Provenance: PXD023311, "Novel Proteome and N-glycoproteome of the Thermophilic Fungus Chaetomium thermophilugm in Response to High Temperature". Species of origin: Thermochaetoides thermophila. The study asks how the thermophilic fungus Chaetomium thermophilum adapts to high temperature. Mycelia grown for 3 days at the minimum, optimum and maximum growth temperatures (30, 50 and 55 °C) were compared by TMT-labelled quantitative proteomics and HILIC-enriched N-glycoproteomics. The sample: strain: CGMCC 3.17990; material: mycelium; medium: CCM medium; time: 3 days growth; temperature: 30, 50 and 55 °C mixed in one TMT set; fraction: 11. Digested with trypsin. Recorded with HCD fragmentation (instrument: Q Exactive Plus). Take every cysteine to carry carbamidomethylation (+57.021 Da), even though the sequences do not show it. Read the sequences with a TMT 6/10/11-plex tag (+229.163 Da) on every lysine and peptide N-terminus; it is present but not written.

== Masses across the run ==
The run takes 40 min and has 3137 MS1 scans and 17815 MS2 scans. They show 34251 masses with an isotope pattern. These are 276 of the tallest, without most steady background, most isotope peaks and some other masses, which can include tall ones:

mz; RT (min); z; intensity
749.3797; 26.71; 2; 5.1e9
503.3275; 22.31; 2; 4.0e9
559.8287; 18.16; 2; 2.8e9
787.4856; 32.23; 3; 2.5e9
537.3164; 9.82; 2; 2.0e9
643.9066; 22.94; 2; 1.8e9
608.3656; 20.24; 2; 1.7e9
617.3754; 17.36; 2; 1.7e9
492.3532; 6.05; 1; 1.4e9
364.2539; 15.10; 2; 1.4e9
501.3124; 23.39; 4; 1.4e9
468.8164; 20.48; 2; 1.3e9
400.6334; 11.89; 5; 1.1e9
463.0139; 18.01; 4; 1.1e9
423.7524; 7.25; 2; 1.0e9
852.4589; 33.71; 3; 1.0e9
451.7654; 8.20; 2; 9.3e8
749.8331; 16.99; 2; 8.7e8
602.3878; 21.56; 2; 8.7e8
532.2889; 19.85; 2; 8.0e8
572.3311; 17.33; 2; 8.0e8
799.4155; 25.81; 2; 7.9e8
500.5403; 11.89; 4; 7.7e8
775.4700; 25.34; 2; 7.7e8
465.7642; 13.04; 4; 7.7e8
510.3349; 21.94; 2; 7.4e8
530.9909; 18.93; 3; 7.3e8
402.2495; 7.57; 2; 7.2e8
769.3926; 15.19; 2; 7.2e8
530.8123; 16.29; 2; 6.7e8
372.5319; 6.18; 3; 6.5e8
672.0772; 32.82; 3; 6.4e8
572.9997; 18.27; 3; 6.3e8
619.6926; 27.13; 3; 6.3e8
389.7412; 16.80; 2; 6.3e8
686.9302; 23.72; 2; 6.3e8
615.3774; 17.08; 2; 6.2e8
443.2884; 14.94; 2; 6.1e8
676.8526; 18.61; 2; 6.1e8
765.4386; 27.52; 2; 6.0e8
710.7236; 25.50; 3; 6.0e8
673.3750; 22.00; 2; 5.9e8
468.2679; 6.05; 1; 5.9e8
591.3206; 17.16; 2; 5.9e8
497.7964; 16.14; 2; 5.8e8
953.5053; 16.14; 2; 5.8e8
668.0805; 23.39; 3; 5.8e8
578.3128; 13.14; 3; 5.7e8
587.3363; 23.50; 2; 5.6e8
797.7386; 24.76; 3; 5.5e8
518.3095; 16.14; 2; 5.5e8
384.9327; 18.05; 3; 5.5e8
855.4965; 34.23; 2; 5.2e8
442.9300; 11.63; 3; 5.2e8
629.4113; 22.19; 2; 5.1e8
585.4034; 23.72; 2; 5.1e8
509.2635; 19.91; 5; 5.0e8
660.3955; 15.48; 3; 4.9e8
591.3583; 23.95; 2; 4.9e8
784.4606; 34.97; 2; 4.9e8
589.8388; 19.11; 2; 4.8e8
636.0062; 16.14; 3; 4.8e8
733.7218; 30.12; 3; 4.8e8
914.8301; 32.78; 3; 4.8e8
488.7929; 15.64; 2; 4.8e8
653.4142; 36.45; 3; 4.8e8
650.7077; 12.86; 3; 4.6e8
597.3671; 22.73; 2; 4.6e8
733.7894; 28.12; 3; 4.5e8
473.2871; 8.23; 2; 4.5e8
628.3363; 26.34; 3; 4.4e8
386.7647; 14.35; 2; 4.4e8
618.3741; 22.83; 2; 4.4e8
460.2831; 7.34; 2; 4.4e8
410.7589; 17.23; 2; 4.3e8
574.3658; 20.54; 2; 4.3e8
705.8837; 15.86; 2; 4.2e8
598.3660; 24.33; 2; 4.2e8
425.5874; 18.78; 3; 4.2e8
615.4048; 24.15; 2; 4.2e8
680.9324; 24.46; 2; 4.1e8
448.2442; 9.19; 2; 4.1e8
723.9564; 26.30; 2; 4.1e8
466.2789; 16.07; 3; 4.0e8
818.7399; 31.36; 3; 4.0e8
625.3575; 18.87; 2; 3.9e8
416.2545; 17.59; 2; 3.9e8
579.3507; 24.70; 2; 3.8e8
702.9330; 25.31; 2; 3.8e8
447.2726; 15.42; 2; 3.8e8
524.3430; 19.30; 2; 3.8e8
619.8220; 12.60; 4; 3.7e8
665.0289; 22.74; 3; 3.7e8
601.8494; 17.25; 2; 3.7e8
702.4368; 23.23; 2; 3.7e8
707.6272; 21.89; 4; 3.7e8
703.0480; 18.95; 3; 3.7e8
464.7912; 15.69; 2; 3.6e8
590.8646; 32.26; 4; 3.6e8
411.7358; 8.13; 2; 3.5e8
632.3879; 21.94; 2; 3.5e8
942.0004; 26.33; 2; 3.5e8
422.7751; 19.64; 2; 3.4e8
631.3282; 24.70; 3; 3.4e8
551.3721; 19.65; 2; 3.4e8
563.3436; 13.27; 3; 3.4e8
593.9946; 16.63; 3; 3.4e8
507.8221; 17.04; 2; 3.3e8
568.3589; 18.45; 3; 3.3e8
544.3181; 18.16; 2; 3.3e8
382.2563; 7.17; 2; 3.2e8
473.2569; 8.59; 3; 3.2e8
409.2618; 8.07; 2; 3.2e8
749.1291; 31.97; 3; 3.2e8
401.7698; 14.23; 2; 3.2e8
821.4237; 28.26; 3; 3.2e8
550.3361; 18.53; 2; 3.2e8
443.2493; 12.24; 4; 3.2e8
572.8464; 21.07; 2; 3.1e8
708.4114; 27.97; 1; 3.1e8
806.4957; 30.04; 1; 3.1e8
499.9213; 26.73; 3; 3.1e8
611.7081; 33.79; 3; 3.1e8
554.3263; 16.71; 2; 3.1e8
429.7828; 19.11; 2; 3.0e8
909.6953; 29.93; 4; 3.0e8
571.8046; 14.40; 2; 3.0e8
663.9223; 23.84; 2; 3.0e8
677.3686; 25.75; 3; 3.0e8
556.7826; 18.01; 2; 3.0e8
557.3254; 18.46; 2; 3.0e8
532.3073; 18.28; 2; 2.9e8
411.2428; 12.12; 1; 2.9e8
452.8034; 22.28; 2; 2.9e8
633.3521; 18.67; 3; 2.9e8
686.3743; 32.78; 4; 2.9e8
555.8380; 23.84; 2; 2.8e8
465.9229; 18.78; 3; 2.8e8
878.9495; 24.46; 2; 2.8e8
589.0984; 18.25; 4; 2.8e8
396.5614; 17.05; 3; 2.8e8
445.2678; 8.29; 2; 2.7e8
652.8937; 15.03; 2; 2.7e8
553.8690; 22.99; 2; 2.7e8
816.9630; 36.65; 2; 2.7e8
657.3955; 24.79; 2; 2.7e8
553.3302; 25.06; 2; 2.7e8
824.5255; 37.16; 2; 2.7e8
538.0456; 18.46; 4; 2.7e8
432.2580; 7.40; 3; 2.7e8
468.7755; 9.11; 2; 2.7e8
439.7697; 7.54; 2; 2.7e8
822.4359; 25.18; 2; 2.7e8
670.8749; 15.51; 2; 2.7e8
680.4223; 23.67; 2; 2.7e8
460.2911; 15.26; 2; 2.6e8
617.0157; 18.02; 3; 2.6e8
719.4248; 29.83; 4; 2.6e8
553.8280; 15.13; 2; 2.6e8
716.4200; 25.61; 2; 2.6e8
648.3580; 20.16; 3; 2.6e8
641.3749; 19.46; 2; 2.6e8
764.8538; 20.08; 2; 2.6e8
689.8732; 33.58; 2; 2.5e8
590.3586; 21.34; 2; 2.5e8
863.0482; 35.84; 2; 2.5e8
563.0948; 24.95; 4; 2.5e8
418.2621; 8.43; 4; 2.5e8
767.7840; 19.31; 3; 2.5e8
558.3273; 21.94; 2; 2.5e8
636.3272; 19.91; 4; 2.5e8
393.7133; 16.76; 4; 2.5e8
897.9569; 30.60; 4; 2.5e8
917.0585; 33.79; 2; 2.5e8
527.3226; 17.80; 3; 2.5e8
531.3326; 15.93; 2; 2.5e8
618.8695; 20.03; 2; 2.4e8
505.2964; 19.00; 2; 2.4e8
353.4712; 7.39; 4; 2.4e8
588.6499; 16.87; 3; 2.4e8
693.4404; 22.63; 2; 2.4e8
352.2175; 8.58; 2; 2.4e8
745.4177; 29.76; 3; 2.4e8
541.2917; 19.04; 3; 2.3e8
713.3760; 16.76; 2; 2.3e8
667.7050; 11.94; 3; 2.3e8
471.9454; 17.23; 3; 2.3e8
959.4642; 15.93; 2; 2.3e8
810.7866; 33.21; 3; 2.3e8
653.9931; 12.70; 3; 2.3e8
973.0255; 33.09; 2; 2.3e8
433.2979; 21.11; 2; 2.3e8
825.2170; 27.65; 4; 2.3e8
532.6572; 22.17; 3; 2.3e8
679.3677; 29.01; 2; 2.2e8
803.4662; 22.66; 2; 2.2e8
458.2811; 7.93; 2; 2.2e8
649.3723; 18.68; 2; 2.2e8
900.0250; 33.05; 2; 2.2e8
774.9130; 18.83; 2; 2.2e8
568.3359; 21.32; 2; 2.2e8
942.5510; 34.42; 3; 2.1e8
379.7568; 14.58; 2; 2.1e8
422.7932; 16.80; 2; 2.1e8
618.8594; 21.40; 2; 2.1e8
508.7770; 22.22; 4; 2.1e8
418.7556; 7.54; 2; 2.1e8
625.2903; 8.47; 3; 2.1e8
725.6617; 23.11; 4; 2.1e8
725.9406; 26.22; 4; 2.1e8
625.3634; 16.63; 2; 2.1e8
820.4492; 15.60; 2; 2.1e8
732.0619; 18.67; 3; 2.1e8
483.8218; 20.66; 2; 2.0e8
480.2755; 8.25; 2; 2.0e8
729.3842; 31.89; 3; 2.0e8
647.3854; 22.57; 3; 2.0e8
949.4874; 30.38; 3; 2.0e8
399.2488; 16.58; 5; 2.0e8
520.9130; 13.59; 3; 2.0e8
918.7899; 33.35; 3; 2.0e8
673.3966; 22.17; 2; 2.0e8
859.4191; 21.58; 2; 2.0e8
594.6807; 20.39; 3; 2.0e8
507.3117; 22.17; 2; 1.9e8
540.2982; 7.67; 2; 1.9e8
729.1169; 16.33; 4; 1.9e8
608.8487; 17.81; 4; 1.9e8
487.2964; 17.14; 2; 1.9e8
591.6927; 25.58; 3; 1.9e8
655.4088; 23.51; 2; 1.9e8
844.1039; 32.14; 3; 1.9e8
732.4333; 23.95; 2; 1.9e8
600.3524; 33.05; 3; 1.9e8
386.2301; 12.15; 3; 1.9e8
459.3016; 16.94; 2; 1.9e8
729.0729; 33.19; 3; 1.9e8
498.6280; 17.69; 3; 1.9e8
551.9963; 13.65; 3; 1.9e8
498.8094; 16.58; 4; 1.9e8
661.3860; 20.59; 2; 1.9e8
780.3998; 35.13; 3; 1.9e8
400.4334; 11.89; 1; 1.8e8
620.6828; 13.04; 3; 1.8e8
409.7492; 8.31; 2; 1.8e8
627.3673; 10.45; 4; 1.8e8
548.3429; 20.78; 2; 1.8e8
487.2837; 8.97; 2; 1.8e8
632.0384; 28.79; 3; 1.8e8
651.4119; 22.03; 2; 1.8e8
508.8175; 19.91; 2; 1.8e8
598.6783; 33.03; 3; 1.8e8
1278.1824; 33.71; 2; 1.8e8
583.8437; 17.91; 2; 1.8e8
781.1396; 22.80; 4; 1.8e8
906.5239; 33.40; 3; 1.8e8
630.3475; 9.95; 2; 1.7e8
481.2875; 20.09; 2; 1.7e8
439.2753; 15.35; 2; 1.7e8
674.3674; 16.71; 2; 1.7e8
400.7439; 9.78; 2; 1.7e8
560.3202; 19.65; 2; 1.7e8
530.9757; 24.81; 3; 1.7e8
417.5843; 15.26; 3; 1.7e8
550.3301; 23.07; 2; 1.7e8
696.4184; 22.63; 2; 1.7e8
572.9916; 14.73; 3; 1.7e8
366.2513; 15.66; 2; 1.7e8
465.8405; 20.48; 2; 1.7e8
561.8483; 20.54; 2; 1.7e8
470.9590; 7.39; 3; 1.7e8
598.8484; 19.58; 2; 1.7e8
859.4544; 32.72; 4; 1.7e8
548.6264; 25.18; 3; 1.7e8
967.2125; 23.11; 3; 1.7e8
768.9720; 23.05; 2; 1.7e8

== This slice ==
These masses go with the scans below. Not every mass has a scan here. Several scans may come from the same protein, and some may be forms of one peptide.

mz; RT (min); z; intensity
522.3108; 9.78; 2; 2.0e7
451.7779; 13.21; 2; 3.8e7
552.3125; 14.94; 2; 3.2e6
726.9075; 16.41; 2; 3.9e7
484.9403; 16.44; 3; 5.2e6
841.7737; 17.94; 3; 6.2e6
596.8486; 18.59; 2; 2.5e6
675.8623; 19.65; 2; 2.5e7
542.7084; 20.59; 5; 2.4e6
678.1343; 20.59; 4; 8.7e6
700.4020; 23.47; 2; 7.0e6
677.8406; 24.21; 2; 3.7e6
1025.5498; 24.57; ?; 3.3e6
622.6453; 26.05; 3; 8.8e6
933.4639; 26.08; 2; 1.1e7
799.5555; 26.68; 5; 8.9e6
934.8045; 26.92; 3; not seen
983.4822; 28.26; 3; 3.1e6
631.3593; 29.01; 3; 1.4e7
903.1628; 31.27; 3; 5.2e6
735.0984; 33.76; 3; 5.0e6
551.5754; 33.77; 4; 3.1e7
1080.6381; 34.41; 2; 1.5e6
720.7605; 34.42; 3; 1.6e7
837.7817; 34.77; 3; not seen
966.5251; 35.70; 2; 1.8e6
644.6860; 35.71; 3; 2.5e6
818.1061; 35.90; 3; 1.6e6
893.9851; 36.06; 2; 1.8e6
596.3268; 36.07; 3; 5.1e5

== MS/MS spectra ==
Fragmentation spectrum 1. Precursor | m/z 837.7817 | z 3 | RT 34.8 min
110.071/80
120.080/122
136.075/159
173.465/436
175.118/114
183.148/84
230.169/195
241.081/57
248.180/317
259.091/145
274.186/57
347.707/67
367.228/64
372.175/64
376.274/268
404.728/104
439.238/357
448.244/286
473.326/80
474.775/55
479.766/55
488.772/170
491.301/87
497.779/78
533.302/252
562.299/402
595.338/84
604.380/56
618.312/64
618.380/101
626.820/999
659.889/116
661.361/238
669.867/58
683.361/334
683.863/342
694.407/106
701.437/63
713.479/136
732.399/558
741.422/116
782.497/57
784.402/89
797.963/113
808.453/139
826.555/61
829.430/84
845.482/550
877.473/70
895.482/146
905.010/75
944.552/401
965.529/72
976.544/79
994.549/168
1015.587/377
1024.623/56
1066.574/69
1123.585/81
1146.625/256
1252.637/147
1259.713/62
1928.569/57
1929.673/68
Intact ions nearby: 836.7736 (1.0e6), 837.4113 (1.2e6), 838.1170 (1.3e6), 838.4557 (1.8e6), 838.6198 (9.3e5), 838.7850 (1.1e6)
Interpreted peaks:
175.12	y1
533.30	y5
661.36	y6
732.40	y7
845.48	y8
944.55	y9
1015.59	y10
1146.63	y11
1259.71	y12
367.23	b1
595.34	b3
694.41	b4
347.71	b4(2+)
808.45	b5
404.73	b5(2+)
895.48	b6
448.24	b6(2+)
994.55	b7
497.78	b7(2+)
1123.59	b8
562.30	b8(2+)
1252.64	b9
626.82	b9(2+)
683.36	b10(2+)
784.40	b12(2+)
877.47	b6-18
439.24	b6-18(2+)
976.54	b7-18
488.77	b7-18(2+)
618.31	b9-17(2+)
241.08	int EE-18
259.09	int EE
372.18	int EEL
110.07	H immonium
230.17	cleaved tag
683.86	b10(2+)+i
ID: HVEVNSVEELMAVLAQGSTLR
Confidence: 0.99
Runners-up: none found
From: Putative kinesin family protein (CTHT_0004430, G0RZW3, Chaetomium thermophilum)

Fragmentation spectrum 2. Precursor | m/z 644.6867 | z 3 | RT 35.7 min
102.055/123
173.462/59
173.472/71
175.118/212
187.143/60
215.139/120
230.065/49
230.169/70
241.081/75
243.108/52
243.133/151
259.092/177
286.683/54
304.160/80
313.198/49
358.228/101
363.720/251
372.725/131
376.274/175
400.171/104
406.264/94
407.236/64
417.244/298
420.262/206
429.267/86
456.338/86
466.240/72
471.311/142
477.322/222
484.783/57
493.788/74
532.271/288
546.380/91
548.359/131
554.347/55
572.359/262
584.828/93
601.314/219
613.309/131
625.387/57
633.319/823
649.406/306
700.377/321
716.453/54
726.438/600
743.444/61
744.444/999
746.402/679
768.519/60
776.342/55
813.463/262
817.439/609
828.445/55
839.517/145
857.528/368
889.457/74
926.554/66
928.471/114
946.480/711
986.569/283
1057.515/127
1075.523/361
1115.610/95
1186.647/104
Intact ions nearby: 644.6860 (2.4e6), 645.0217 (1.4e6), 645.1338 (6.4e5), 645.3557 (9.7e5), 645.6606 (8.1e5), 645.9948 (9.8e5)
Interpreted peaks:
175.12	y1
304.16	y2
417.24	y3
532.27	y4
633.32	y5
746.40	y6
817.44	y7
946.48	y8
1075.52	y9
358.23	b1
471.31	b2
572.36	b3
744.44	b5
857.53	b6
986.57	b7
1115.61	b8
1186.65	b9
928.47	y8-18
1057.52	y9-18
554.35	b3-18
625.39	b4-18
726.44	b5-18
839.52	b6-18
716.45	a5
187.14	int LT-28
215.14	int LT
241.08	int EE-18
243.13	int LE
259.09	int EE
102.06	E immonium
230.17	cleaved tag
ID: QLTATLEEALTDLER
Confidence: 0.99
Runners-up: none found
From: Putative kinesin family protein (CTHT_0004430, G0RZW3, Chaetomium thermophilum)

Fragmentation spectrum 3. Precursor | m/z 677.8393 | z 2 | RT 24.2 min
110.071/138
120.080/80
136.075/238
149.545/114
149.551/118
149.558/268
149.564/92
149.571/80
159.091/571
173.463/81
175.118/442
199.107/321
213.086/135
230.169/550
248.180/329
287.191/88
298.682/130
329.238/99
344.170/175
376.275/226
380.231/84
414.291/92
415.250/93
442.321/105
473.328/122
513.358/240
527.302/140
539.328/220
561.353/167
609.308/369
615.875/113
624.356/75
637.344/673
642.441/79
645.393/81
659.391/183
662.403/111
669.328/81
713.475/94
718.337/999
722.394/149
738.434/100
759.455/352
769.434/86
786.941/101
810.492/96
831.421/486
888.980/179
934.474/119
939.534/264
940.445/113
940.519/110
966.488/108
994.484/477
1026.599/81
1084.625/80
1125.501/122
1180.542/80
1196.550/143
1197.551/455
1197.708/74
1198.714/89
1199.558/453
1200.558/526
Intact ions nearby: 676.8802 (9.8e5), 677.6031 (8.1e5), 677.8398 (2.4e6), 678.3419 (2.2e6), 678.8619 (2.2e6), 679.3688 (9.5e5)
Interpreted peaks:
175.12	y1
637.34	y4
287.19	b1
415.25	b2
718.34	b5
831.42	b6
994.48	b7
344.17	y2-17
966.49	a7
669.33	p-17(2+)
136.08	Y immonium
159.09	W immonium
230.17	cleaved tag
ID: GQGMDLYWR
Confidence: 0.99
Runners-up: none found
From: Geranylgeranyl pyrophosphate synthetase (GGPP synthetase)-like protein (CTHT_0051360, G0SDD1, Chaetomium thermophilum)

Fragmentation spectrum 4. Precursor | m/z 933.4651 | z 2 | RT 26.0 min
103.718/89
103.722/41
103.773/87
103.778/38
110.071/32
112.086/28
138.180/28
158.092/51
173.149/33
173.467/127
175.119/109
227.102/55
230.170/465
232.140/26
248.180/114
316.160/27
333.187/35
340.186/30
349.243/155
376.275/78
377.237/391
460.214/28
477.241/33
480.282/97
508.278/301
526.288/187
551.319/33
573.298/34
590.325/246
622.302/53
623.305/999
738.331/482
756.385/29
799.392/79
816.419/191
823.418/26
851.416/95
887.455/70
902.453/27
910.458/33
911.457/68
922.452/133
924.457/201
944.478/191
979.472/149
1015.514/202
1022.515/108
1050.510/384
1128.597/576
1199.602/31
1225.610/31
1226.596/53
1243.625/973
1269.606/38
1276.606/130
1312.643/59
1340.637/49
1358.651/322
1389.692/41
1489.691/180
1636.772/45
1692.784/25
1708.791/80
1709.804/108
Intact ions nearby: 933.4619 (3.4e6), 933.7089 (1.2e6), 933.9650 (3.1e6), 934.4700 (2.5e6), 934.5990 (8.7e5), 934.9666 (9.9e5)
Interpreted peaks:
175.12	y1
232.14	y2
333.19	y3
477.24	y5
590.33	y6
816.42	y8
887.46	y9
944.48	y10
1015.51	y11
1128.60	y12
1243.63	y13
1358.65	y14
1489.69	y15
377.24	b1
508.28	b2
623.31	b3
738.33	b4
851.42	b5
922.45	b6
979.47	b7
1050.51	b8
1276.61	b10
1389.69	b11
158.09	y1-17
316.16	y3-17
460.21	y5-17
573.30	y6-17
799.39	y8-17
1225.61	y13-18
1226.60	y13-17
1340.64	y14-18
349.24	a1
480.28	a2
823.42	a5
1022.52	a8
924.46	p-18(2+)
227.10	int PE
340.19	int PEL
112.09	R-17 immonium
230.17	cleaved tag
ID: FMN[Deamidated]DIAGAPELGSTGR
Confidence: 0.99
Runners-up: none found
From: NADH-ubiquinone oxidoreductase 78 kDa subunit, mitochondrial (CTHT_0005960, G0RYA1, Chaetomium thermophilum)

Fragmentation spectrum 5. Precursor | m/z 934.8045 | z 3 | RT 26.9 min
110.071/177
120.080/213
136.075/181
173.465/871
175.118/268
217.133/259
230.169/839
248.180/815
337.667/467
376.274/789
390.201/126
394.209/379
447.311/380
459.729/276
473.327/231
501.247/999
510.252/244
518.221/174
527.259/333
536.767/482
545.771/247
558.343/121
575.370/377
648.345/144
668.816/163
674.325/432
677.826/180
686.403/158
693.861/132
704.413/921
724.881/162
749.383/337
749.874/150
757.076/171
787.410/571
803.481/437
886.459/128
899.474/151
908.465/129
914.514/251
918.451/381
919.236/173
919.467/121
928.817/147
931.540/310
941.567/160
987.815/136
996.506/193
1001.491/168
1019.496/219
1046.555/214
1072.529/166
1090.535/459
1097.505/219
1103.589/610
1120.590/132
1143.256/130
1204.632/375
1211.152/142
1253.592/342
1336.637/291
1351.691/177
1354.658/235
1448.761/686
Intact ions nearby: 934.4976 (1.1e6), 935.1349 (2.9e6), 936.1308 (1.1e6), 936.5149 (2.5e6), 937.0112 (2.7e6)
Interpreted peaks:
376.27	y1
447.31	y2
575.37	y3
704.41	y4
803.48	y5
931.54	y6
1103.59	y8
1204.63	y9
1351.69	y10
1448.76	y11
724.88	y11(2+)
390.20	b1
527.26	b2
674.33	b3
337.67	b3(2+)
787.41	b4
394.21	b4(2+)
918.45	b5
459.73	b5(2+)
1019.50	b6
510.25	b6(2+)
1090.54	b7
545.77	b7(2+)
1253.59	b8
677.83	b9(2+)
558.34	y3-17
686.40	y4-18
914.51	y6-17
1001.49	b6-18
501.25	b6-18(2+)
1072.53	b7-18
536.77	b7-18(2+)
1336.64	b9-18
668.82	b9-18(2+)
518.22	int PFTGD
110.07	H immonium
120.08	F immonium
136.08	Y immonium
230.17	cleaved tag
ID: CHFLMTAYTPFTGDQVEQAK
Confidence: 0.99
Runners-up: none found
From: Tubulin gamma chain (CTHT_0046010, G0S9I5, Chaetomium thermophilum)

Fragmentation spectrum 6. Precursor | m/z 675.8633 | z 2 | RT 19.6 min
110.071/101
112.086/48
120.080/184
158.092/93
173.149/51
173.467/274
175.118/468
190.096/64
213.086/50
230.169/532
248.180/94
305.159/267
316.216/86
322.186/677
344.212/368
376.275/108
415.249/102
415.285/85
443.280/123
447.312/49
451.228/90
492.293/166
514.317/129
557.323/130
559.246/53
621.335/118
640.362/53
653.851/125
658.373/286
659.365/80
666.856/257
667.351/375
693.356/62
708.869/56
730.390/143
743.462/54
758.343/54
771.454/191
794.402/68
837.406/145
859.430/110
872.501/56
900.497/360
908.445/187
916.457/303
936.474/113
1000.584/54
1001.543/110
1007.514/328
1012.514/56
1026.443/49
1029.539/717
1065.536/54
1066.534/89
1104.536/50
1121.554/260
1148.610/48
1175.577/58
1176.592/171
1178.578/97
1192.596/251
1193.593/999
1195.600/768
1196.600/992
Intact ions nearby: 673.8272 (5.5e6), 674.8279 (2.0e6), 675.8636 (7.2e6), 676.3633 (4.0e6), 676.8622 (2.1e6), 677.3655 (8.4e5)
Interpreted peaks:
175.12	y1
322.19	y2
492.29	y4
621.34	y5
837.41	y7
936.47	y8
1007.51	y9
344.21	b1
415.25	b2
514.32	b3
730.39	b5
859.43	b6
916.46	b7
1029.54	b8
158.09	y1-17
305.16	y2-17
1012.51	b8-17
316.22	a1
1001.54	a8
666.86	p-18(2+)
667.35	p-17(2+)
112.09	R-17 immonium
120.08	F immonium
230.17	cleaved tag
ID: NAVSEEGIFR
Confidence: 0.98
Runners-up: none found
From: GTPase-activating protein (GAP)-like protein (CTHT_0073150, G0SHS0, Chaetomium thermophilum)
Another precursor seems to contribute: NVNTIEEFR (2+), giving b2 443.28, y3 451.23, b3 557.32, b4 658.37, y5 693.36, b5 771.45, y6 794.40, b6 900.50, y7 908.45

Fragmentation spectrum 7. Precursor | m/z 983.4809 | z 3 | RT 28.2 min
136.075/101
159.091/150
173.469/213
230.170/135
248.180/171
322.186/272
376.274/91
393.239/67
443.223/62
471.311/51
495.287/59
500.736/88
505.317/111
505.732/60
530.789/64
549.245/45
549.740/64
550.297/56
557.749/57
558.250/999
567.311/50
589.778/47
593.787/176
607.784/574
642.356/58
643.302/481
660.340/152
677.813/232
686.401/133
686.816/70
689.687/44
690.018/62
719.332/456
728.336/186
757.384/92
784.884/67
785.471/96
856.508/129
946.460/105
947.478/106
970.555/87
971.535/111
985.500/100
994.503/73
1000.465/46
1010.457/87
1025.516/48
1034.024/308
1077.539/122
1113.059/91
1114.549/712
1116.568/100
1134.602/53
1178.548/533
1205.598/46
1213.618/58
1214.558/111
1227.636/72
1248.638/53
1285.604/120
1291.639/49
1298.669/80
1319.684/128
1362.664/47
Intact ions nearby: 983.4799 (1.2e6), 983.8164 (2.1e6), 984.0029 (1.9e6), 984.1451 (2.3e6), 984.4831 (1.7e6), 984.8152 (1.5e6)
Interpreted peaks:
322.19	y2
550.30	y4
1010.46	y8
505.73	y8(2+)
1178.55	y10
589.78	y10(2+)
1291.64	y11
1362.66	y12
495.29	b2
642.36	b3
757.38	b4
443.22	b5(2+)
1000.47	b6
500.74	b6(2+)
558.25	b7(2+)
1214.56	b8
607.78	b8(2+)
1285.60	b9
643.30	b9(2+)
686.82	b10(2+)
946.46	y8-64
1114.55	y10-64
1227.64	y11-64
1298.67	y12-64
549.25	b7-18(2+)
549.74	b7-17(2+)
677.81	b10-18(2+)
728.34	b11-18(2+)
784.88	b12-18(2+)
230.17	cleaved tag
ID: HQFDQDDVASTLALPAPTM[Oxidation]DLDFR
Confidence: 0.99
Runners-up: none found
From: Uncharacterized protein (CTHT_0055930, G0SC49, Chaetomium thermophilum)

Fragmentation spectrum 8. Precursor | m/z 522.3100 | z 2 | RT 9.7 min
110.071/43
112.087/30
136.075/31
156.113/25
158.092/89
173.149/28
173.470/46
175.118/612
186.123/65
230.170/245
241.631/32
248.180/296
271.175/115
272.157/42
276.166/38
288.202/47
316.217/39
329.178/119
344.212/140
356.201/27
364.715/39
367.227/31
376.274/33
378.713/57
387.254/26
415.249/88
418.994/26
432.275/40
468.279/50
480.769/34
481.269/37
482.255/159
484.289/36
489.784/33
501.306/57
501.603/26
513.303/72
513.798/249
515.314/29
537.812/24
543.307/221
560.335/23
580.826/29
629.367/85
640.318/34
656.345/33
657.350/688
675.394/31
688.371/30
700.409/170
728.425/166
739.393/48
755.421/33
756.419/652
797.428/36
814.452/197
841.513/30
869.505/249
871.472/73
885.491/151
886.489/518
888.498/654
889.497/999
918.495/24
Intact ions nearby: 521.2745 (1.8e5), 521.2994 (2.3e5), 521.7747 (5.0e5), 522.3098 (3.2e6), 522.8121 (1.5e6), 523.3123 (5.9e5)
Interpreted peaks:
175.12	y1
288.20	y2
629.37	y5
700.41	y6
344.21	b1
415.25	b2
543.31	b3
657.35	b4
756.42	b5
869.51	b6
158.09	y1-17
271.18	y2-17
484.29	y4-17
640.32	b4-17
739.39	b5-17
316.22	a1
387.25	a2
515.31	a3
728.43	a5
841.51	a6
513.30	p-18(2+)
513.80	p-17(2+)
112.09	R-17 immonium
230.17	cleaved tag
ID: NAQNVIR
Confidence: 0.99
Runners-up: none found
From: Putative GTP binding protein (CTHT_0031270, G0S4J9, Chaetomium thermophilum)

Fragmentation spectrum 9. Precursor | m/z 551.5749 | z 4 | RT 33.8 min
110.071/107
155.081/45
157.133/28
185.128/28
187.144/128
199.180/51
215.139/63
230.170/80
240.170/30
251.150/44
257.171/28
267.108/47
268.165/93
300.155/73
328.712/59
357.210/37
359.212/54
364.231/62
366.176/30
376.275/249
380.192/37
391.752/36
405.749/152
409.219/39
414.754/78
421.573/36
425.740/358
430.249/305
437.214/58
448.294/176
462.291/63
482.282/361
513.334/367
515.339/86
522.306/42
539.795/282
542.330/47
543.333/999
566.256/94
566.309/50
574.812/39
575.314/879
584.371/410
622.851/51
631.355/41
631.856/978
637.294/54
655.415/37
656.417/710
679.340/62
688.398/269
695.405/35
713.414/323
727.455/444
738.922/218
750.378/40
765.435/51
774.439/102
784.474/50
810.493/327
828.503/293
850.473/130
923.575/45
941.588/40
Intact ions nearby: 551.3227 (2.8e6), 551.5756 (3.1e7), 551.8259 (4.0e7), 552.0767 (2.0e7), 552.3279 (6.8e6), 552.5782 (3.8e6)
Interpreted peaks:
376.28	y1
513.33	y2
257.17	y2(2+)
584.37	y3
713.41	y4
357.21	y4(2+)
850.47	y5
425.74	y5(2+)
482.28	y6(2+)
539.80	y7(2+)
575.31	y8(2+)
631.86	y9(2+)
421.57	y9(3+)
688.40	y10(2+)
738.92	y11(2+)
774.44	y12(2+)
359.21	b1
430.25	b2
543.33	b3
656.42	b4
727.46	b5
828.50	b6
941.59	b7
695.41	y4-18
566.31	y8-18(2+)
622.85	y9-18(2+)
765.44	y12-18(2+)
810.49	b6-18
923.58	b7-18
515.34	a3
157.13	int AI-28
185.13	int AI
187.14	int TL-28
215.14	int TL
251.15	int LH
267.11	int HE
300.16	int LAD
366.18	int DLH
380.19	int LHE
437.21	int ADLH
110.07	H immonium
230.17	cleaved tag
ID: EAILATLLADLHEAHK
Confidence: 0.99
Runners-up: none found
From: guanosine-diphosphatase (CTHT_0066010, G0SGE3, Chaetomium thermophilum)

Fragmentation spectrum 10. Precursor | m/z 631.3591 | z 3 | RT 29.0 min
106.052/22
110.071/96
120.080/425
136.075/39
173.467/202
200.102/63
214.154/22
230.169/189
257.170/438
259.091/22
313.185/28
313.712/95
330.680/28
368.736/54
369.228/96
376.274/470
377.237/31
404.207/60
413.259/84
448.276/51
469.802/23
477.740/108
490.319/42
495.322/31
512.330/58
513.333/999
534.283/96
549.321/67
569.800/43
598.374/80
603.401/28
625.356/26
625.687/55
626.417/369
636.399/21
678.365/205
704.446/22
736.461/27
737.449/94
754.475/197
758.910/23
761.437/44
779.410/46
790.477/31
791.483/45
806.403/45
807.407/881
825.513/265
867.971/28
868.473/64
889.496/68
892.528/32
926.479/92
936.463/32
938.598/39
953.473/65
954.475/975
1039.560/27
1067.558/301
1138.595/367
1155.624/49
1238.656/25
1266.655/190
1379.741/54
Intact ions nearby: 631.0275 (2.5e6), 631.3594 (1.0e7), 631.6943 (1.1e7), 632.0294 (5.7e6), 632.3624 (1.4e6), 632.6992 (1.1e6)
Interpreted peaks:
376.27	y1
513.33	y2
257.17	y2(2+)
626.42	y3
313.71	y3(2+)
754.48	y4
825.51	y5
413.26	y5(2+)
938.60	y6
469.80	y6(2+)
377.24	b1
448.28	b2
549.32	b3
678.37	b4
807.41	b5
954.48	b6
1067.56	b7
1138.60	b8
1266.66	b9
1379.74	b10
495.32	y2-18
736.46	y4-18
737.45	y4-17
369.23	y4-17(2+)
936.46	b6-18
779.41	a5
926.48	a6
1039.56	a7
1238.66	a9
625.36	p-18(3+)
625.69	p-17(3+)
200.10	int AQ
259.09	int EE
313.19	int LAQ
110.07	H immonium
120.08	F immonium
230.17	cleaved tag
ID: FATEEFLAQIHK
Confidence: 0.99
Runners-up: none found
From: Geranylgeranyl pyrophosphate synthetase (GGPP synthetase)-like protein (CTHT_0051360, G0SDD1, Chaetomium thermophilum)
Another precursor seems to contribute: SAPLYQLTSTLNK (3+), giving y2 490.32, b4 598.37, y3 603.40, y4 704.45, b5 761.44, y5 791.48, b6 889.50, y6 892.53

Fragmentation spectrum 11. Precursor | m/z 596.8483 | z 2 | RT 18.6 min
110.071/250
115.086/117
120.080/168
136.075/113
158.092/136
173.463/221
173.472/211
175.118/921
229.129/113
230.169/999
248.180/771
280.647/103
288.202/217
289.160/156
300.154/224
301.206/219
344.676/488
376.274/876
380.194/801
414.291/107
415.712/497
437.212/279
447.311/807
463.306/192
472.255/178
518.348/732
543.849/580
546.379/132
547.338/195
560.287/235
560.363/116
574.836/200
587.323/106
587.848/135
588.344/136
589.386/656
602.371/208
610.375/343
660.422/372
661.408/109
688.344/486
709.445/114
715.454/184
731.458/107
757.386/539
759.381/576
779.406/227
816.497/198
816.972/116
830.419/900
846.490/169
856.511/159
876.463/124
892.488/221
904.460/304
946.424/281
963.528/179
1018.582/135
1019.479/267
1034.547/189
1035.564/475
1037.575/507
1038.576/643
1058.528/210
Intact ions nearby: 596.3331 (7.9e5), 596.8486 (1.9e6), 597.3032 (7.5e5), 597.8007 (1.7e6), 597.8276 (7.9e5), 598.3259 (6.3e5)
Interpreted peaks:
175.12	y1
779.41	y7
892.49	y8
301.21	b1
414.29	b2
602.37	b4
715.45	b5
816.50	b6
1018.58	b8
158.09	y1-17
229.13	y2-17
587.85	p-18(2+)
230.17	cleaved tag
ID: AISTITMAR
Confidence: 0.90
Runners-up: none found
From: Uncharacterized protein (CTHT_0020240, G0S3A0, Chaetomium thermophilum)
Another precursor seems to contribute: SDQQAALDAAAAAK (3+), giving y1 376.27, y2 447.31, y3 518.35, b3 560.29, y4 589.39, y5 660.42, b4 688.34, y6 731.46, b5 759.38, b6 830.42, y7 846.49, b8 1058.53

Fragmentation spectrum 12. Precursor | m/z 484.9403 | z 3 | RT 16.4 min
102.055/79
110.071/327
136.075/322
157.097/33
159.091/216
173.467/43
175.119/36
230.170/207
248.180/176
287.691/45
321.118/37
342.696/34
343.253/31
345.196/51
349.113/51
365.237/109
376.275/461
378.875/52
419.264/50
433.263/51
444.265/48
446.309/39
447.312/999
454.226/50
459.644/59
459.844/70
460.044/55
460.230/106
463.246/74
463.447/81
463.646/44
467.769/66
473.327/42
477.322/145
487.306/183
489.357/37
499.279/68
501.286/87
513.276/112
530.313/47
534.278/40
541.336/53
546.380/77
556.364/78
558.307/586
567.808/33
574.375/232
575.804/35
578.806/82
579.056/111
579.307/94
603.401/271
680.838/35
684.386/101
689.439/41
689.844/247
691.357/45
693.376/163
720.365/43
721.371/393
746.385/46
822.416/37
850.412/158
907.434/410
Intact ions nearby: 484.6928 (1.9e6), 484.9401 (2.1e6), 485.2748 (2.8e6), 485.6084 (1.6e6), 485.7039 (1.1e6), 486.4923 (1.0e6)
Interpreted peaks:
376.28	y1
447.31	y2
546.38	y3
603.40	y4
345.20	b1
444.27	b2
501.29	b3
558.31	b4
721.37	b5
850.41	b6
907.43	b7
530.31	a4
693.38	a5
822.42	a6
157.10	int VG
102.06	E immonium
136.08	Y immonium
230.17	cleaved tag
ID: DVGGYEGVAK
Confidence: 0.99
Runners-up: none found
From: Putative FMN binding protein (CTHT_0022230, G0S418, Chaetomium thermophilum)

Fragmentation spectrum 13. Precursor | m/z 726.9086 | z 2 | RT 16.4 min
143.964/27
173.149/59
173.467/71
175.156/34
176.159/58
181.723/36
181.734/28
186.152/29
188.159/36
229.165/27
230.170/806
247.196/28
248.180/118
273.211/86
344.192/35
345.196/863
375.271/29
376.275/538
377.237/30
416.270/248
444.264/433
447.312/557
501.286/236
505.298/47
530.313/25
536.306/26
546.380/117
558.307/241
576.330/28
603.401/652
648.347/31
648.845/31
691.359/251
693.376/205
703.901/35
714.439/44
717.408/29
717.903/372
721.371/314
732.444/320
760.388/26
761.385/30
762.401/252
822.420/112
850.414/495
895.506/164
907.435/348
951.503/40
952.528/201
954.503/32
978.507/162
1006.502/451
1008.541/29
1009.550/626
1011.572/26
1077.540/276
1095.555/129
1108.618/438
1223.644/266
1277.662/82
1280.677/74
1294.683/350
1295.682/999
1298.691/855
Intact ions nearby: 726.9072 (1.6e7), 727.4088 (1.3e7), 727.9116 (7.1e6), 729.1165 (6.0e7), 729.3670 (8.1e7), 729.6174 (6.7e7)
Same neutral mass as scan 12, in a different charge state and at about the same time. Recurring here: that scan's b4, b5, b6, b7, y1, y2, y3 and y4.
Interpreted peaks:
376.28	y1
447.31	y2
546.38	y3
603.40	y4
732.44	y5
895.51	y6
952.53	y7
1009.55	y8
1108.62	y9
345.20	b1
444.26	b2
501.29	b3
558.31	b4
721.37	b5
850.41	b6
907.44	b7
1006.50	b8
1077.54	b9
714.44	y5-18
416.27	a2
530.31	a4
693.38	a5
822.42	a6
978.51	a8
717.90	p-18(2+)
230.17	cleaved tag
ID: DVGGYEGVAK
Confidence: 0.99
Runners-up: none found
From: Putative FMN binding protein (CTHT_0022230, G0S418, Chaetomium thermophilum)

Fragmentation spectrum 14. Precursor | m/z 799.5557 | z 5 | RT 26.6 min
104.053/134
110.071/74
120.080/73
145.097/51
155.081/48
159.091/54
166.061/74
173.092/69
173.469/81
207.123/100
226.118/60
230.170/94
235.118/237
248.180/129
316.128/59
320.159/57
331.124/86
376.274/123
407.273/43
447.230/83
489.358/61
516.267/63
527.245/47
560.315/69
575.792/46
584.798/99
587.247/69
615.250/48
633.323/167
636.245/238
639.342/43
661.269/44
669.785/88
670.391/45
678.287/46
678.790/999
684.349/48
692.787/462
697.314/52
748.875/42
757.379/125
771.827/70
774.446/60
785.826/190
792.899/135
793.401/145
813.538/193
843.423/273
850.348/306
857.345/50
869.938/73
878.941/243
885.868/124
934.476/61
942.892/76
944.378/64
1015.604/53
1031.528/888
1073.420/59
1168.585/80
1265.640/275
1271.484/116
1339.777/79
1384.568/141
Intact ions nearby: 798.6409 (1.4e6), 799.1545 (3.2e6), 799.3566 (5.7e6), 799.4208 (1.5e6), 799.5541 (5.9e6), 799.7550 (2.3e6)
Interpreted peaks: none
ID: unidentified

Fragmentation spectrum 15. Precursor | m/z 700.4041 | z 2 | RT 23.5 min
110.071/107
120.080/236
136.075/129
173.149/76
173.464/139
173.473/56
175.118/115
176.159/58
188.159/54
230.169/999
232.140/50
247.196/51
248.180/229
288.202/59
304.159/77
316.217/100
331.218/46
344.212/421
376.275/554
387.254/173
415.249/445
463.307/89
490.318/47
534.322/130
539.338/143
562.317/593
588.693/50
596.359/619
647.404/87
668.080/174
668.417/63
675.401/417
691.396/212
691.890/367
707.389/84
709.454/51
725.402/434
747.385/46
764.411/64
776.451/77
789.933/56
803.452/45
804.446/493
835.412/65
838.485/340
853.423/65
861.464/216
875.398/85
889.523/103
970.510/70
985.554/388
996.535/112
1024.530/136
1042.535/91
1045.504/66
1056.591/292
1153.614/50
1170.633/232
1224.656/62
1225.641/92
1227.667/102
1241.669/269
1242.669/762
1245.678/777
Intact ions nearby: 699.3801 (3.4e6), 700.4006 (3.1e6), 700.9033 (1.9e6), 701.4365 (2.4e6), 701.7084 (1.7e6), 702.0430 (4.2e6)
Interpreted peaks:
376.28	y1
539.34	y2
596.36	y3
725.40	y4
838.49	y5
985.55	y6
1056.59	y7
344.21	b1
415.25	b2
562.32	b3
675.40	b4
804.45	b5
861.46	b6
1024.53	b7
707.39	y4-18
316.22	a1
387.25	a2
534.32	a3
647.40	a4
776.45	a5
996.54	a7
691.40	p-18(2+)
691.89	p-17(2+)
120.08	F immonium
136.08	Y immonium
230.17	cleaved tag
ID: NAFLEGYK
Confidence: 0.99
Runners-up: none found
From: Tubulin gamma chain (CTHT_0046010, G0S9I5, Chaetomium thermophilum)

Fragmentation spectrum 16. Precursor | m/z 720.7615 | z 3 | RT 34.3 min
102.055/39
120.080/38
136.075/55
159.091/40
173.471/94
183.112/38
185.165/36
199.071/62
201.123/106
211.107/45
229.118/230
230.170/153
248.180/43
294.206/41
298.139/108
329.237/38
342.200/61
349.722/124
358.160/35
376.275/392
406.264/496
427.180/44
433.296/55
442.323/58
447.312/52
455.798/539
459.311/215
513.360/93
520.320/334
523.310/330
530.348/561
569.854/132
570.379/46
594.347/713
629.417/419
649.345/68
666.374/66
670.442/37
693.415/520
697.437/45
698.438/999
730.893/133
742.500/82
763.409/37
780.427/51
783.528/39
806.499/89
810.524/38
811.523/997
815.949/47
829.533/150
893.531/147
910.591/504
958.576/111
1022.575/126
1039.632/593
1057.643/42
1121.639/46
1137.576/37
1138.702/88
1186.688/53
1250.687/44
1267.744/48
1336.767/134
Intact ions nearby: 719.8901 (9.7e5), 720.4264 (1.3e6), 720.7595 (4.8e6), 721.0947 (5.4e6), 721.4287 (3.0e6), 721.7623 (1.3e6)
Interpreted peaks:
376.28	y1
523.31	y2
594.35	y3
693.42	y4
806.50	y5
893.53	y6
1022.58	y7
1121.64	y8
1250.69	y9
329.24	b1
442.32	b2
513.36	b3
570.38	b4
698.44	b5
811.52	b6
910.59	b7
1039.63	b8
1138.70	b9
1267.74	b10
459.31	y2-64
530.35	y3-64
629.42	y4-64
742.50	y5-64
829.53	y6-64
958.58	y7-64
1057.64	y8-64
1186.69	y9-64
666.37	y10-18(2+)
815.95	y13-17(2+)
1336.77	b11-18
670.44	a5
783.53	a6
183.11	int SL-18
201.12	int SL
211.11	int VE-18
229.12	int VE
342.20	int LVE
358.16	int EVE
102.06	E immonium
230.17	cleaved tag
ID: VIAGQLVEVESLVAM[Oxidation]K
Confidence: 0.99
Runners-up: none found
From: NADH-ubiquinone oxidoreductase 78 kDa subunit, mitochondrial (CTHT_0005960, G0RYA1, Chaetomium thermophilum)

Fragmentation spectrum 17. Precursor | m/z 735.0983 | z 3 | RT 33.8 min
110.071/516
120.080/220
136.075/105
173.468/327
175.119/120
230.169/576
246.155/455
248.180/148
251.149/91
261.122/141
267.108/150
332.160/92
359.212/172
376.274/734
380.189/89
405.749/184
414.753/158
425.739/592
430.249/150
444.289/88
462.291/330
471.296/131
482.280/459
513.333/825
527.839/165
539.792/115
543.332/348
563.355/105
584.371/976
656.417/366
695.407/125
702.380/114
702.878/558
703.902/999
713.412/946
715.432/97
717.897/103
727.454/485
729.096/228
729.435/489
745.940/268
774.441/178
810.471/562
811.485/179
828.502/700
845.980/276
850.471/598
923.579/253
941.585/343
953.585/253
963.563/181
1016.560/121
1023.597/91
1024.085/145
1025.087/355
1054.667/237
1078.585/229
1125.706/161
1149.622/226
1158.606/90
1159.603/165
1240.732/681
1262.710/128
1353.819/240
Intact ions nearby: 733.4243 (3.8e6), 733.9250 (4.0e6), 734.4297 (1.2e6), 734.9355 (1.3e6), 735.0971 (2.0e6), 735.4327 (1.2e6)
The same neutral mass as scan 9, at another charge and at about the same time. The peaks in common include that scan's y2, y3, y4, y5, y5(2+), y6(2+), y7(2+) and y12(2+).
Interpreted peaks:
376.27	y1
513.33	y2
584.37	y3
713.41	y4
850.47	y5
425.74	y5(2+)
963.56	y6
482.28	y6(2+)
1078.59	y7
539.79	y7(2+)
1149.62	y8
1262.71	y9
774.44	y12(2+)
359.21	b1
430.25	b2
543.33	b3
656.42	b4
727.45	b5
828.50	b6
941.59	b7
1054.67	b8
1125.71	b9
1240.73	b10
1353.82	b11
745.94	b12(2+)
845.98	b14(2+)
695.41	y4-18
923.58	b7-18
729.10	p-18(3+)
251.15	int LH
267.11	int HE
380.19	int LHE
110.07	H immonium
230.17	cleaved tag
729.44	p-18(3+)+i
ID: EAILATLLADLHEAHK
Confidence: 0.99
Runners-up: none found
From: guanosine-diphosphatase (CTHT_0066010, G0SGE3, Chaetomium thermophilum)

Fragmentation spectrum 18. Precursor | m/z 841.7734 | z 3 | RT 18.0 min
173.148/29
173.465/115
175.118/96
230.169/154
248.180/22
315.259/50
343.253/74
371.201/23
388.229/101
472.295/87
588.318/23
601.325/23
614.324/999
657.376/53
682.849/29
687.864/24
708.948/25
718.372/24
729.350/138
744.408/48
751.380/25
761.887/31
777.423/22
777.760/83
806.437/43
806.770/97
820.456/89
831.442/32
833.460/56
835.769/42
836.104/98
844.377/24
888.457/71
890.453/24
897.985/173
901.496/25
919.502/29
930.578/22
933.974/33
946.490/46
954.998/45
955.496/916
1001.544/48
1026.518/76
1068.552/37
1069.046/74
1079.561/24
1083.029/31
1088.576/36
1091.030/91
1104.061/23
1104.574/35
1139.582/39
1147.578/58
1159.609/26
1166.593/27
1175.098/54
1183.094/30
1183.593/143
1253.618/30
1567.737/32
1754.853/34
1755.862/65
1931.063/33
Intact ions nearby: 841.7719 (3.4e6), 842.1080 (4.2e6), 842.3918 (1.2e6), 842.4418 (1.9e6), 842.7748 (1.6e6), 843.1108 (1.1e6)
Interpreted peaks:
175.12	y1
388.23	y4
614.32	y6
729.35	y7
844.38	y8
601.33	y9(2+)
682.85	y10(2+)
718.37	y11(2+)
761.89	y12(2+)
890.45	y15(2+)
933.97	y16(2+)
1026.52	y18(2+)
1091.03	y19(2+)
343.25	b1
472.30	b2
657.38	b4
744.41	b5
831.44	b6
888.46	b7
1001.54	b8
1088.58	b9
1159.61	b10
897.99	b13(2+)
955.50	b14(2+)
1068.55	b16(2+)
1104.06	b17(2+)
1139.58	b18(2+)
1175.10	b19(2+)
371.20	y4-17
946.49	b14-18(2+)
1166.59	b19-17(2+)
315.26	a1
835.77	p-18(3+)
836.10	p-17(3+)
588.32	int KDD
751.38	int YKDD
230.17	cleaved tag
1069.05	b16(2+)+i
ID: IEGQSSGLSAYKDDPEAAAR
Confidence: 0.99
Runners-up: none found
From: guanosine-diphosphatase (CTHT_0066010, G0SGE3, Chaetomium thermophilum)

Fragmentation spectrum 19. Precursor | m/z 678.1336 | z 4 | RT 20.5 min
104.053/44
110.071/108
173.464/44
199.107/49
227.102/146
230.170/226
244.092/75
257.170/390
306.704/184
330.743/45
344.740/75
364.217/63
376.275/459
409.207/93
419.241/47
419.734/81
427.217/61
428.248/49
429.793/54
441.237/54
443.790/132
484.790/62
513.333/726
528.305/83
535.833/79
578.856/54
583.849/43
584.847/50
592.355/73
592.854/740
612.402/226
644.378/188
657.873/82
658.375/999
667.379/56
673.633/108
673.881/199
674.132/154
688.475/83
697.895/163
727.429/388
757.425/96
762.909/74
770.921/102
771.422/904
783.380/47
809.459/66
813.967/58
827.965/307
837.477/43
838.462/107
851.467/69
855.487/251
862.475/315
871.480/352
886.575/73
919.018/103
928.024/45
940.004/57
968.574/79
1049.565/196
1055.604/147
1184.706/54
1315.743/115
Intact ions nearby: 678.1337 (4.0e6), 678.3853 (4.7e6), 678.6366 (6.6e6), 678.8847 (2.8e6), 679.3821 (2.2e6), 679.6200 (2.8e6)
Interpreted peaks:
376.28	y1
513.33	y2
257.17	y2(2+)
612.40	y3
306.70	y3(2+)
727.43	y4
364.22	y4(2+)
855.49	y5
428.25	y5(2+)
968.57	y6
484.79	y6(2+)
1055.60	y7
528.31	y7(2+)
584.85	y8(2+)
697.90	y10(2+)
688.48	b2
344.74	b2(2+)
886.58	b4
443.79	b4(2+)
535.83	b6(2+)
1184.71	b7
592.85	b7(2+)
1315.74	b8
658.38	b8(2+)
771.42	b10(2+)
827.97	b11(2+)
871.48	b12(2+)
928.02	b13(2+)
1049.57	b15(2+)
837.48	y5-18
838.46	y5-17
419.24	y5-18(2+)
419.73	y5-17(2+)
583.85	b7-18(2+)
762.91	b10-17(2+)
862.48	b12-18(2+)
919.02	b13-18(2+)
673.63	p-18(4+)
673.88	p-17(4+)
199.11	int PT
227.10	int PE
244.09	int QD
427.22	int PEIS
104.05	M immonium
110.07	H immonium
230.17	cleaved tag
674.13	p-17(4+)+i
ID: TKPTPSNMPEISLQDVHK
Confidence: 0.99
Runners-up: none found
From: Uncharacterized protein (CTHT_0055930, G0SC49, Chaetomium thermophilum)

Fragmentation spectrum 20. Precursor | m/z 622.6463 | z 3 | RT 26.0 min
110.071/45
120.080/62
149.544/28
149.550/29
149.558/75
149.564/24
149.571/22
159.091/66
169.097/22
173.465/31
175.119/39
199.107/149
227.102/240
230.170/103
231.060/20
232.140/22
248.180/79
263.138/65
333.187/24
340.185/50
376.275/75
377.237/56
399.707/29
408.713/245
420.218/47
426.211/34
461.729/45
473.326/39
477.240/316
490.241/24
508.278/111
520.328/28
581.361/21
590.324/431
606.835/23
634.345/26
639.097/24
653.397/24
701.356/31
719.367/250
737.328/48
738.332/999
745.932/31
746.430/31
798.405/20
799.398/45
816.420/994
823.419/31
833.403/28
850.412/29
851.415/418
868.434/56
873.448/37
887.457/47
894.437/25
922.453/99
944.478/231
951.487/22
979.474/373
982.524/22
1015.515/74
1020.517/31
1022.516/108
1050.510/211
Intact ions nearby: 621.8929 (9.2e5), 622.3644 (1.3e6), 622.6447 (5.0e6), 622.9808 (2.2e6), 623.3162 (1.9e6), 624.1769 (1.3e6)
The same neutral mass as scan 4, in a different charge state and at about the same time. Recurring here: that scan's y2, y3, y5, y6, y8, y9, y10 and y11.
Interpreted peaks:
175.12	y1
232.14	y2
333.19	y3
420.22	y4
477.24	y5
590.32	y6
719.37	y7
816.42	y8
408.71	y8(2+)
887.46	y9
944.48	y10
1015.52	y11
377.24	b1
508.28	b2
738.33	b4
851.42	b5
922.45	b6
979.47	b7
1050.51	b8
701.36	y7-18
798.41	y8-18
799.40	y8-17
399.71	y8-18(2+)
833.40	b5-18
823.42	a5
1022.52	a8
169.10	int AP
199.11	int PE-28
227.10	int PE
231.06	int N[Deamidated]D
340.19	int PEL
120.08	F immonium
230.17	cleaved tag
ID: FMN[Deamidated]DIAGAPELGSTGR
Confidence: 0.95
Runners-up: none found
From: NADH-ubiquinone oxidoreductase 78 kDa subunit, mitochondrial (CTHT_0005960, G0RYA1, Chaetomium thermophilum)

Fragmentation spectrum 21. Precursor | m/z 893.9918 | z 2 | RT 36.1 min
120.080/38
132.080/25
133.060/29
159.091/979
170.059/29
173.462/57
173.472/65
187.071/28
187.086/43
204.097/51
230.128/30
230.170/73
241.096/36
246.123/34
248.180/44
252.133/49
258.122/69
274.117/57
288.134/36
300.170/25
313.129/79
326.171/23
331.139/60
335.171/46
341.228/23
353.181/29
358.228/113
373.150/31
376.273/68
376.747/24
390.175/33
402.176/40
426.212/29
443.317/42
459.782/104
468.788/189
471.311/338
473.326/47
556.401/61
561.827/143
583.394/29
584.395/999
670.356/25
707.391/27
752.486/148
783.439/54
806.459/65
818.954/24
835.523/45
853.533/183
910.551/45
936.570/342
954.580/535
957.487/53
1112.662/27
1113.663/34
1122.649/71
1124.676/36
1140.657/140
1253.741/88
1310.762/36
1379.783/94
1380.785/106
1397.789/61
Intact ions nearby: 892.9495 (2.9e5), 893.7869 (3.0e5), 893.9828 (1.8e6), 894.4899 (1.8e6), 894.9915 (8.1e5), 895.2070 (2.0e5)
Interpreted peaks:
133.06	y1
204.10	y2
390.18	y3
358.23	b1
471.31	b2
584.40	b3
752.49	b5
853.53	b6
954.58	b7
1140.66	b8
1253.74	b9
1310.76	b10
1397.79	b11
187.07	y2-17
373.15	y3-17
835.52	b6-18
936.57	b7-18
1122.65	b8-18
1379.78	b11-18
443.32	a2
556.40	a3
1112.66	a8
230.13	int WA-28
246.12	int SW-28
258.12	int WA
274.12	int SW
288.13	int TW
300.17	int WL
313.13	int GSW-18
331.14	int GSW
402.18	int GSWA
670.36	int PATTWL
159.09	W immonium
230.17	cleaved tag
1113.66	a8+i
1380.79	b11-18+i
ID: QLIPATTWLGSWAN
Confidence: 0.90
Runners-up: none found
From: Putative transporter protein (CTHT_0019260, G0S312, Chaetomium thermophilum)

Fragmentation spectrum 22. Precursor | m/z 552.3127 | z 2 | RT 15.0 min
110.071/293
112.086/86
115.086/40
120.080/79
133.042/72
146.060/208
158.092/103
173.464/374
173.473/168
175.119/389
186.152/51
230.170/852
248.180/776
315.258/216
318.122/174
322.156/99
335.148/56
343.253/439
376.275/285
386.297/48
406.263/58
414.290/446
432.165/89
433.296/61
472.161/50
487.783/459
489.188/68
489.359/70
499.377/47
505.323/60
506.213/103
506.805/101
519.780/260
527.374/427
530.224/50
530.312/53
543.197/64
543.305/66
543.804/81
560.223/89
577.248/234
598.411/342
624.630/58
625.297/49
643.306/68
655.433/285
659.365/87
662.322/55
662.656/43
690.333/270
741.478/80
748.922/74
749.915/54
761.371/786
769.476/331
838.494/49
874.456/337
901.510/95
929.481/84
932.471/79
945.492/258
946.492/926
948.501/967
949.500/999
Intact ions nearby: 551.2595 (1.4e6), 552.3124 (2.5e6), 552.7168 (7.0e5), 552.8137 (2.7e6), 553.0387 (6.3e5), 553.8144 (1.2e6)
Interpreted peaks:
175.12	y1
335.15	y2
506.21	y4
577.25	y5
690.33	y6
761.37	y7
343.25	b1
414.29	b2
527.37	b3
598.41	b4
655.43	b5
769.48	b6
158.09	y1-17
318.12	y2-17
432.17	y3-17
489.19	y4-17
560.22	y5-17
315.26	a1
386.30	a2
499.38	a3
741.48	a6
543.31	p-18(2+)
543.80	p-17(2+)
112.09	R-17 immonium
133.04	C(cam) immonium
230.17	cleaved tag
ID: LAIAGNCR
Confidence: 0.99
Runners-up: none found
From: NADH-ubiquinone oxidoreductase 78 kDa subunit, mitochondrial (CTHT_0005960, G0RYA1, Chaetomium thermophilum)

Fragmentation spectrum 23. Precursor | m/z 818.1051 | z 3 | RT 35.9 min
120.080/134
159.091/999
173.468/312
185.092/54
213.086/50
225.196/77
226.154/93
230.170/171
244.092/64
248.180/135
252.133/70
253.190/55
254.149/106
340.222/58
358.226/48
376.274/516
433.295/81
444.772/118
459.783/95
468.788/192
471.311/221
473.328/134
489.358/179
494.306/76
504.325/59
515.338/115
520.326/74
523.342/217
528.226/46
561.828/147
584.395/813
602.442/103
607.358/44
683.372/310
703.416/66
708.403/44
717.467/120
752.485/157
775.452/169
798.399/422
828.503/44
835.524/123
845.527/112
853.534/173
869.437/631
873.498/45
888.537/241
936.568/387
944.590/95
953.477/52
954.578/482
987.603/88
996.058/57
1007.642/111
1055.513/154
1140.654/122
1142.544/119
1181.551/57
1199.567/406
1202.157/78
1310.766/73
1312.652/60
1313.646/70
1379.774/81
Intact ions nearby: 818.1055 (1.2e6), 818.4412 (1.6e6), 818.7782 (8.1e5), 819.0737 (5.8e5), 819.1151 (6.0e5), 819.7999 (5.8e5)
Against scan 21, this peptide measures about 665.32 Da heavier. The peaks in common include scan 21's b1, b2, b3, b5, b6, b7, b8 and b10. Moved by the same mass: that scan's y1 to 798.40 (y4 here), y2 to 869.44 (y5 here), y3 to 1055.51 (y6 here).
Interpreted peaks:
376.27	y1
523.34	y2
683.37	y3
798.40	y4
869.44	y5
1055.51	y6
1142.54	y7
1199.57	y8
1312.65	y9
358.23	b1
471.31	b2
584.40	b3
752.49	b5
853.53	b6
954.58	b7
1140.65	b8
1310.77	b10
1181.55	y8-18
835.52	b6-18
936.57	b7-18
1379.77	b11-18
120.08	F immonium
159.09	W immonium
230.17	cleaved tag
1313.65	y9+i
ID: QLIPATTWLGSWAN[Deamidated]CFK
Confidence: 0.99
Runners-up: none found
From: Putative transporter protein (CTHT_0019260, G0S312, Chaetomium thermophilum)

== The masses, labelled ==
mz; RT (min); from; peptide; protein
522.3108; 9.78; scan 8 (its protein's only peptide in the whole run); NAQNVIR; Putative GTP binding protein (G0S4J9) (rests on one peptide)
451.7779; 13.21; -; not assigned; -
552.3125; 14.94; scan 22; LAIAGNCR; NADH-ubiquinone oxidoreductase 78 kDa subunit, mitochondrial (G0RYA1)
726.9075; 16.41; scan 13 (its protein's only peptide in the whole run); DVGGYEGVAK; Putative FMN binding protein (G0S418) (rests on one peptide)
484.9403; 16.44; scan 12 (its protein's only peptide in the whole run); DVGGYEGVAK; Putative FMN binding protein (G0S418) (rests on one peptide)
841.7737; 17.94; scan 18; IEGQSSGLSAYKDDPEAAAR; guanosine-diphosphatase (G0SGE3)
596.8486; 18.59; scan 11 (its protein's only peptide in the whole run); AISTITMAR; Uncharacterized protein (G0S3A0) (rests on one peptide)
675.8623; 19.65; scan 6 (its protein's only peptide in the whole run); NAVSEEGIFR; GTPase-activating protein (GAP)-like protein (G0SHS0) (rests on one peptide)
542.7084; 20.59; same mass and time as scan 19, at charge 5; TKPTPSNMPEISLQDVHK; Uncharacterized protein (G0SC49)
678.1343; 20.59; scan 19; TKPTPSNMPEISLQDVHK; Uncharacterized protein (G0SC49)
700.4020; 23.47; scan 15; NAFLEGYK; Tubulin gamma chain (G0S9I5)
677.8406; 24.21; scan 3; GQGMDLYWR; Geranylgeranyl pyrophosphate synthetase (GGPP synthetase)-like protein (G0SDD1)
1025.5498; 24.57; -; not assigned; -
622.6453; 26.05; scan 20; FMN[Deamidated]DIAGAPELGSTGR; NADH-ubiquinone oxidoreductase 78 kDa subunit, mitochondrial (G0RYA1)
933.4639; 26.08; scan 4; FMN[Deamidated]DIAGAPELGSTGR; NADH-ubiquinone oxidoreductase 78 kDa subunit, mitochondrial (G0RYA1)
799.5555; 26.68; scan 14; not assigned; -
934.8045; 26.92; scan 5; CHFLMTAYTPFTGDQVEQAK; Tubulin gamma chain (G0S9I5)
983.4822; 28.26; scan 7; HQFDQDDVASTLALPAPTM[Oxidation]DLDFR; Uncharacterized protein (G0SC49)
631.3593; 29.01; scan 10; FATEEFLAQIHK; Geranylgeranyl pyrophosphate synthetase (GGPP synthetase)-like protein (G0SDD1)
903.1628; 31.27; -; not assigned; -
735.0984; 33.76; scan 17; EAILATLLADLHEAHK; guanosine-diphosphatase (G0SGE3)
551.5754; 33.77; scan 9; EAILATLLADLHEAHK; guanosine-diphosphatase (G0SGE3)
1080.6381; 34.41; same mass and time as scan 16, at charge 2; VIAGQLVEVESLVAM[Oxidation]K; NADH-ubiquinone oxidoreductase 78 kDa subunit, mitochondrial (G0RYA1)
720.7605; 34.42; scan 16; VIAGQLVEVESLVAM[Oxidation]K; NADH-ubiquinone oxidoreductase 78 kDa subunit, mitochondrial (G0RYA1)
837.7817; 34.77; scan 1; HVEVNSVEELMAVLAQGSTLR; Putative kinesin family protein (G0RZW3)
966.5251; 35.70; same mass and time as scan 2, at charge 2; QLTATLEEALTDLER; Putative kinesin family protein (G0RZW3)
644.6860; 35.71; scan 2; QLTATLEEALTDLER; Putative kinesin family protein (G0RZW3)
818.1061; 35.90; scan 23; QLIPATTWLGSWAN[Deamidated]CFK; Putative transporter protein (G0S312)
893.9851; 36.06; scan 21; QLIPATTWLGSWAN; Putative transporter protein (G0S312)
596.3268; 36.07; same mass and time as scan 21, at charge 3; QLIPATTWLGSWAN; Putative transporter protein (G0S312)

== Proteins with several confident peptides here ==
- Scans 1 and 2: 2 peptides of Putative kinesin family protein (CTHT_0004430, G0RZW3, Chaetomium thermophilum). These scans cover residues 266-286 and 1754-1768 of its 1851 residues.
- Scans 3 and 10: 2 peptides of Geranylgeranyl pyrophosphate synthetase (GGPP synthetase)-like protein (CTHT_0051360, G0SDD1, Chaetomium thermophilum). These scans cover residues 120-131 and 255-263 of its 432 residues.
- Scans 4, 16, 20 and 22: 3 peptides of NADH-ubiquinone oxidoreductase 78 kDa subunit, mitochondrial (CTHT_0005960, G0RYA1, Chaetomium thermophilum). These scans cover residues 79-86, 197-212 and 353-368 of its 750 residues.
- Scans 5 and 15: 2 peptides of Tubulin gamma chain (CTHT_0046010, G0S9I5, Chaetomium thermophilum). These scans cover residues 266-285 and 402-409 of its 466 residues.
- Scans 7 and 19: 2 peptides of Uncharacterized protein (CTHT_0055930, G0SC49, Chaetomium thermophilum). These scans cover residues 149-166 and 223-246 of its 392 residues.
- Scans 9, 17 and 18: 2 peptides of guanosine-diphosphatase (CTHT_0066010, G0SGE3, Chaetomium thermophilum). These scans cover residues 155-174 and 335-350 of its 564 residues.
- Scans 21 and 23: 2 peptides of Putative transporter protein (CTHT_0019260, G0S312, Chaetomium thermophilum). These scans cover residues 397-413 of its 680 residues.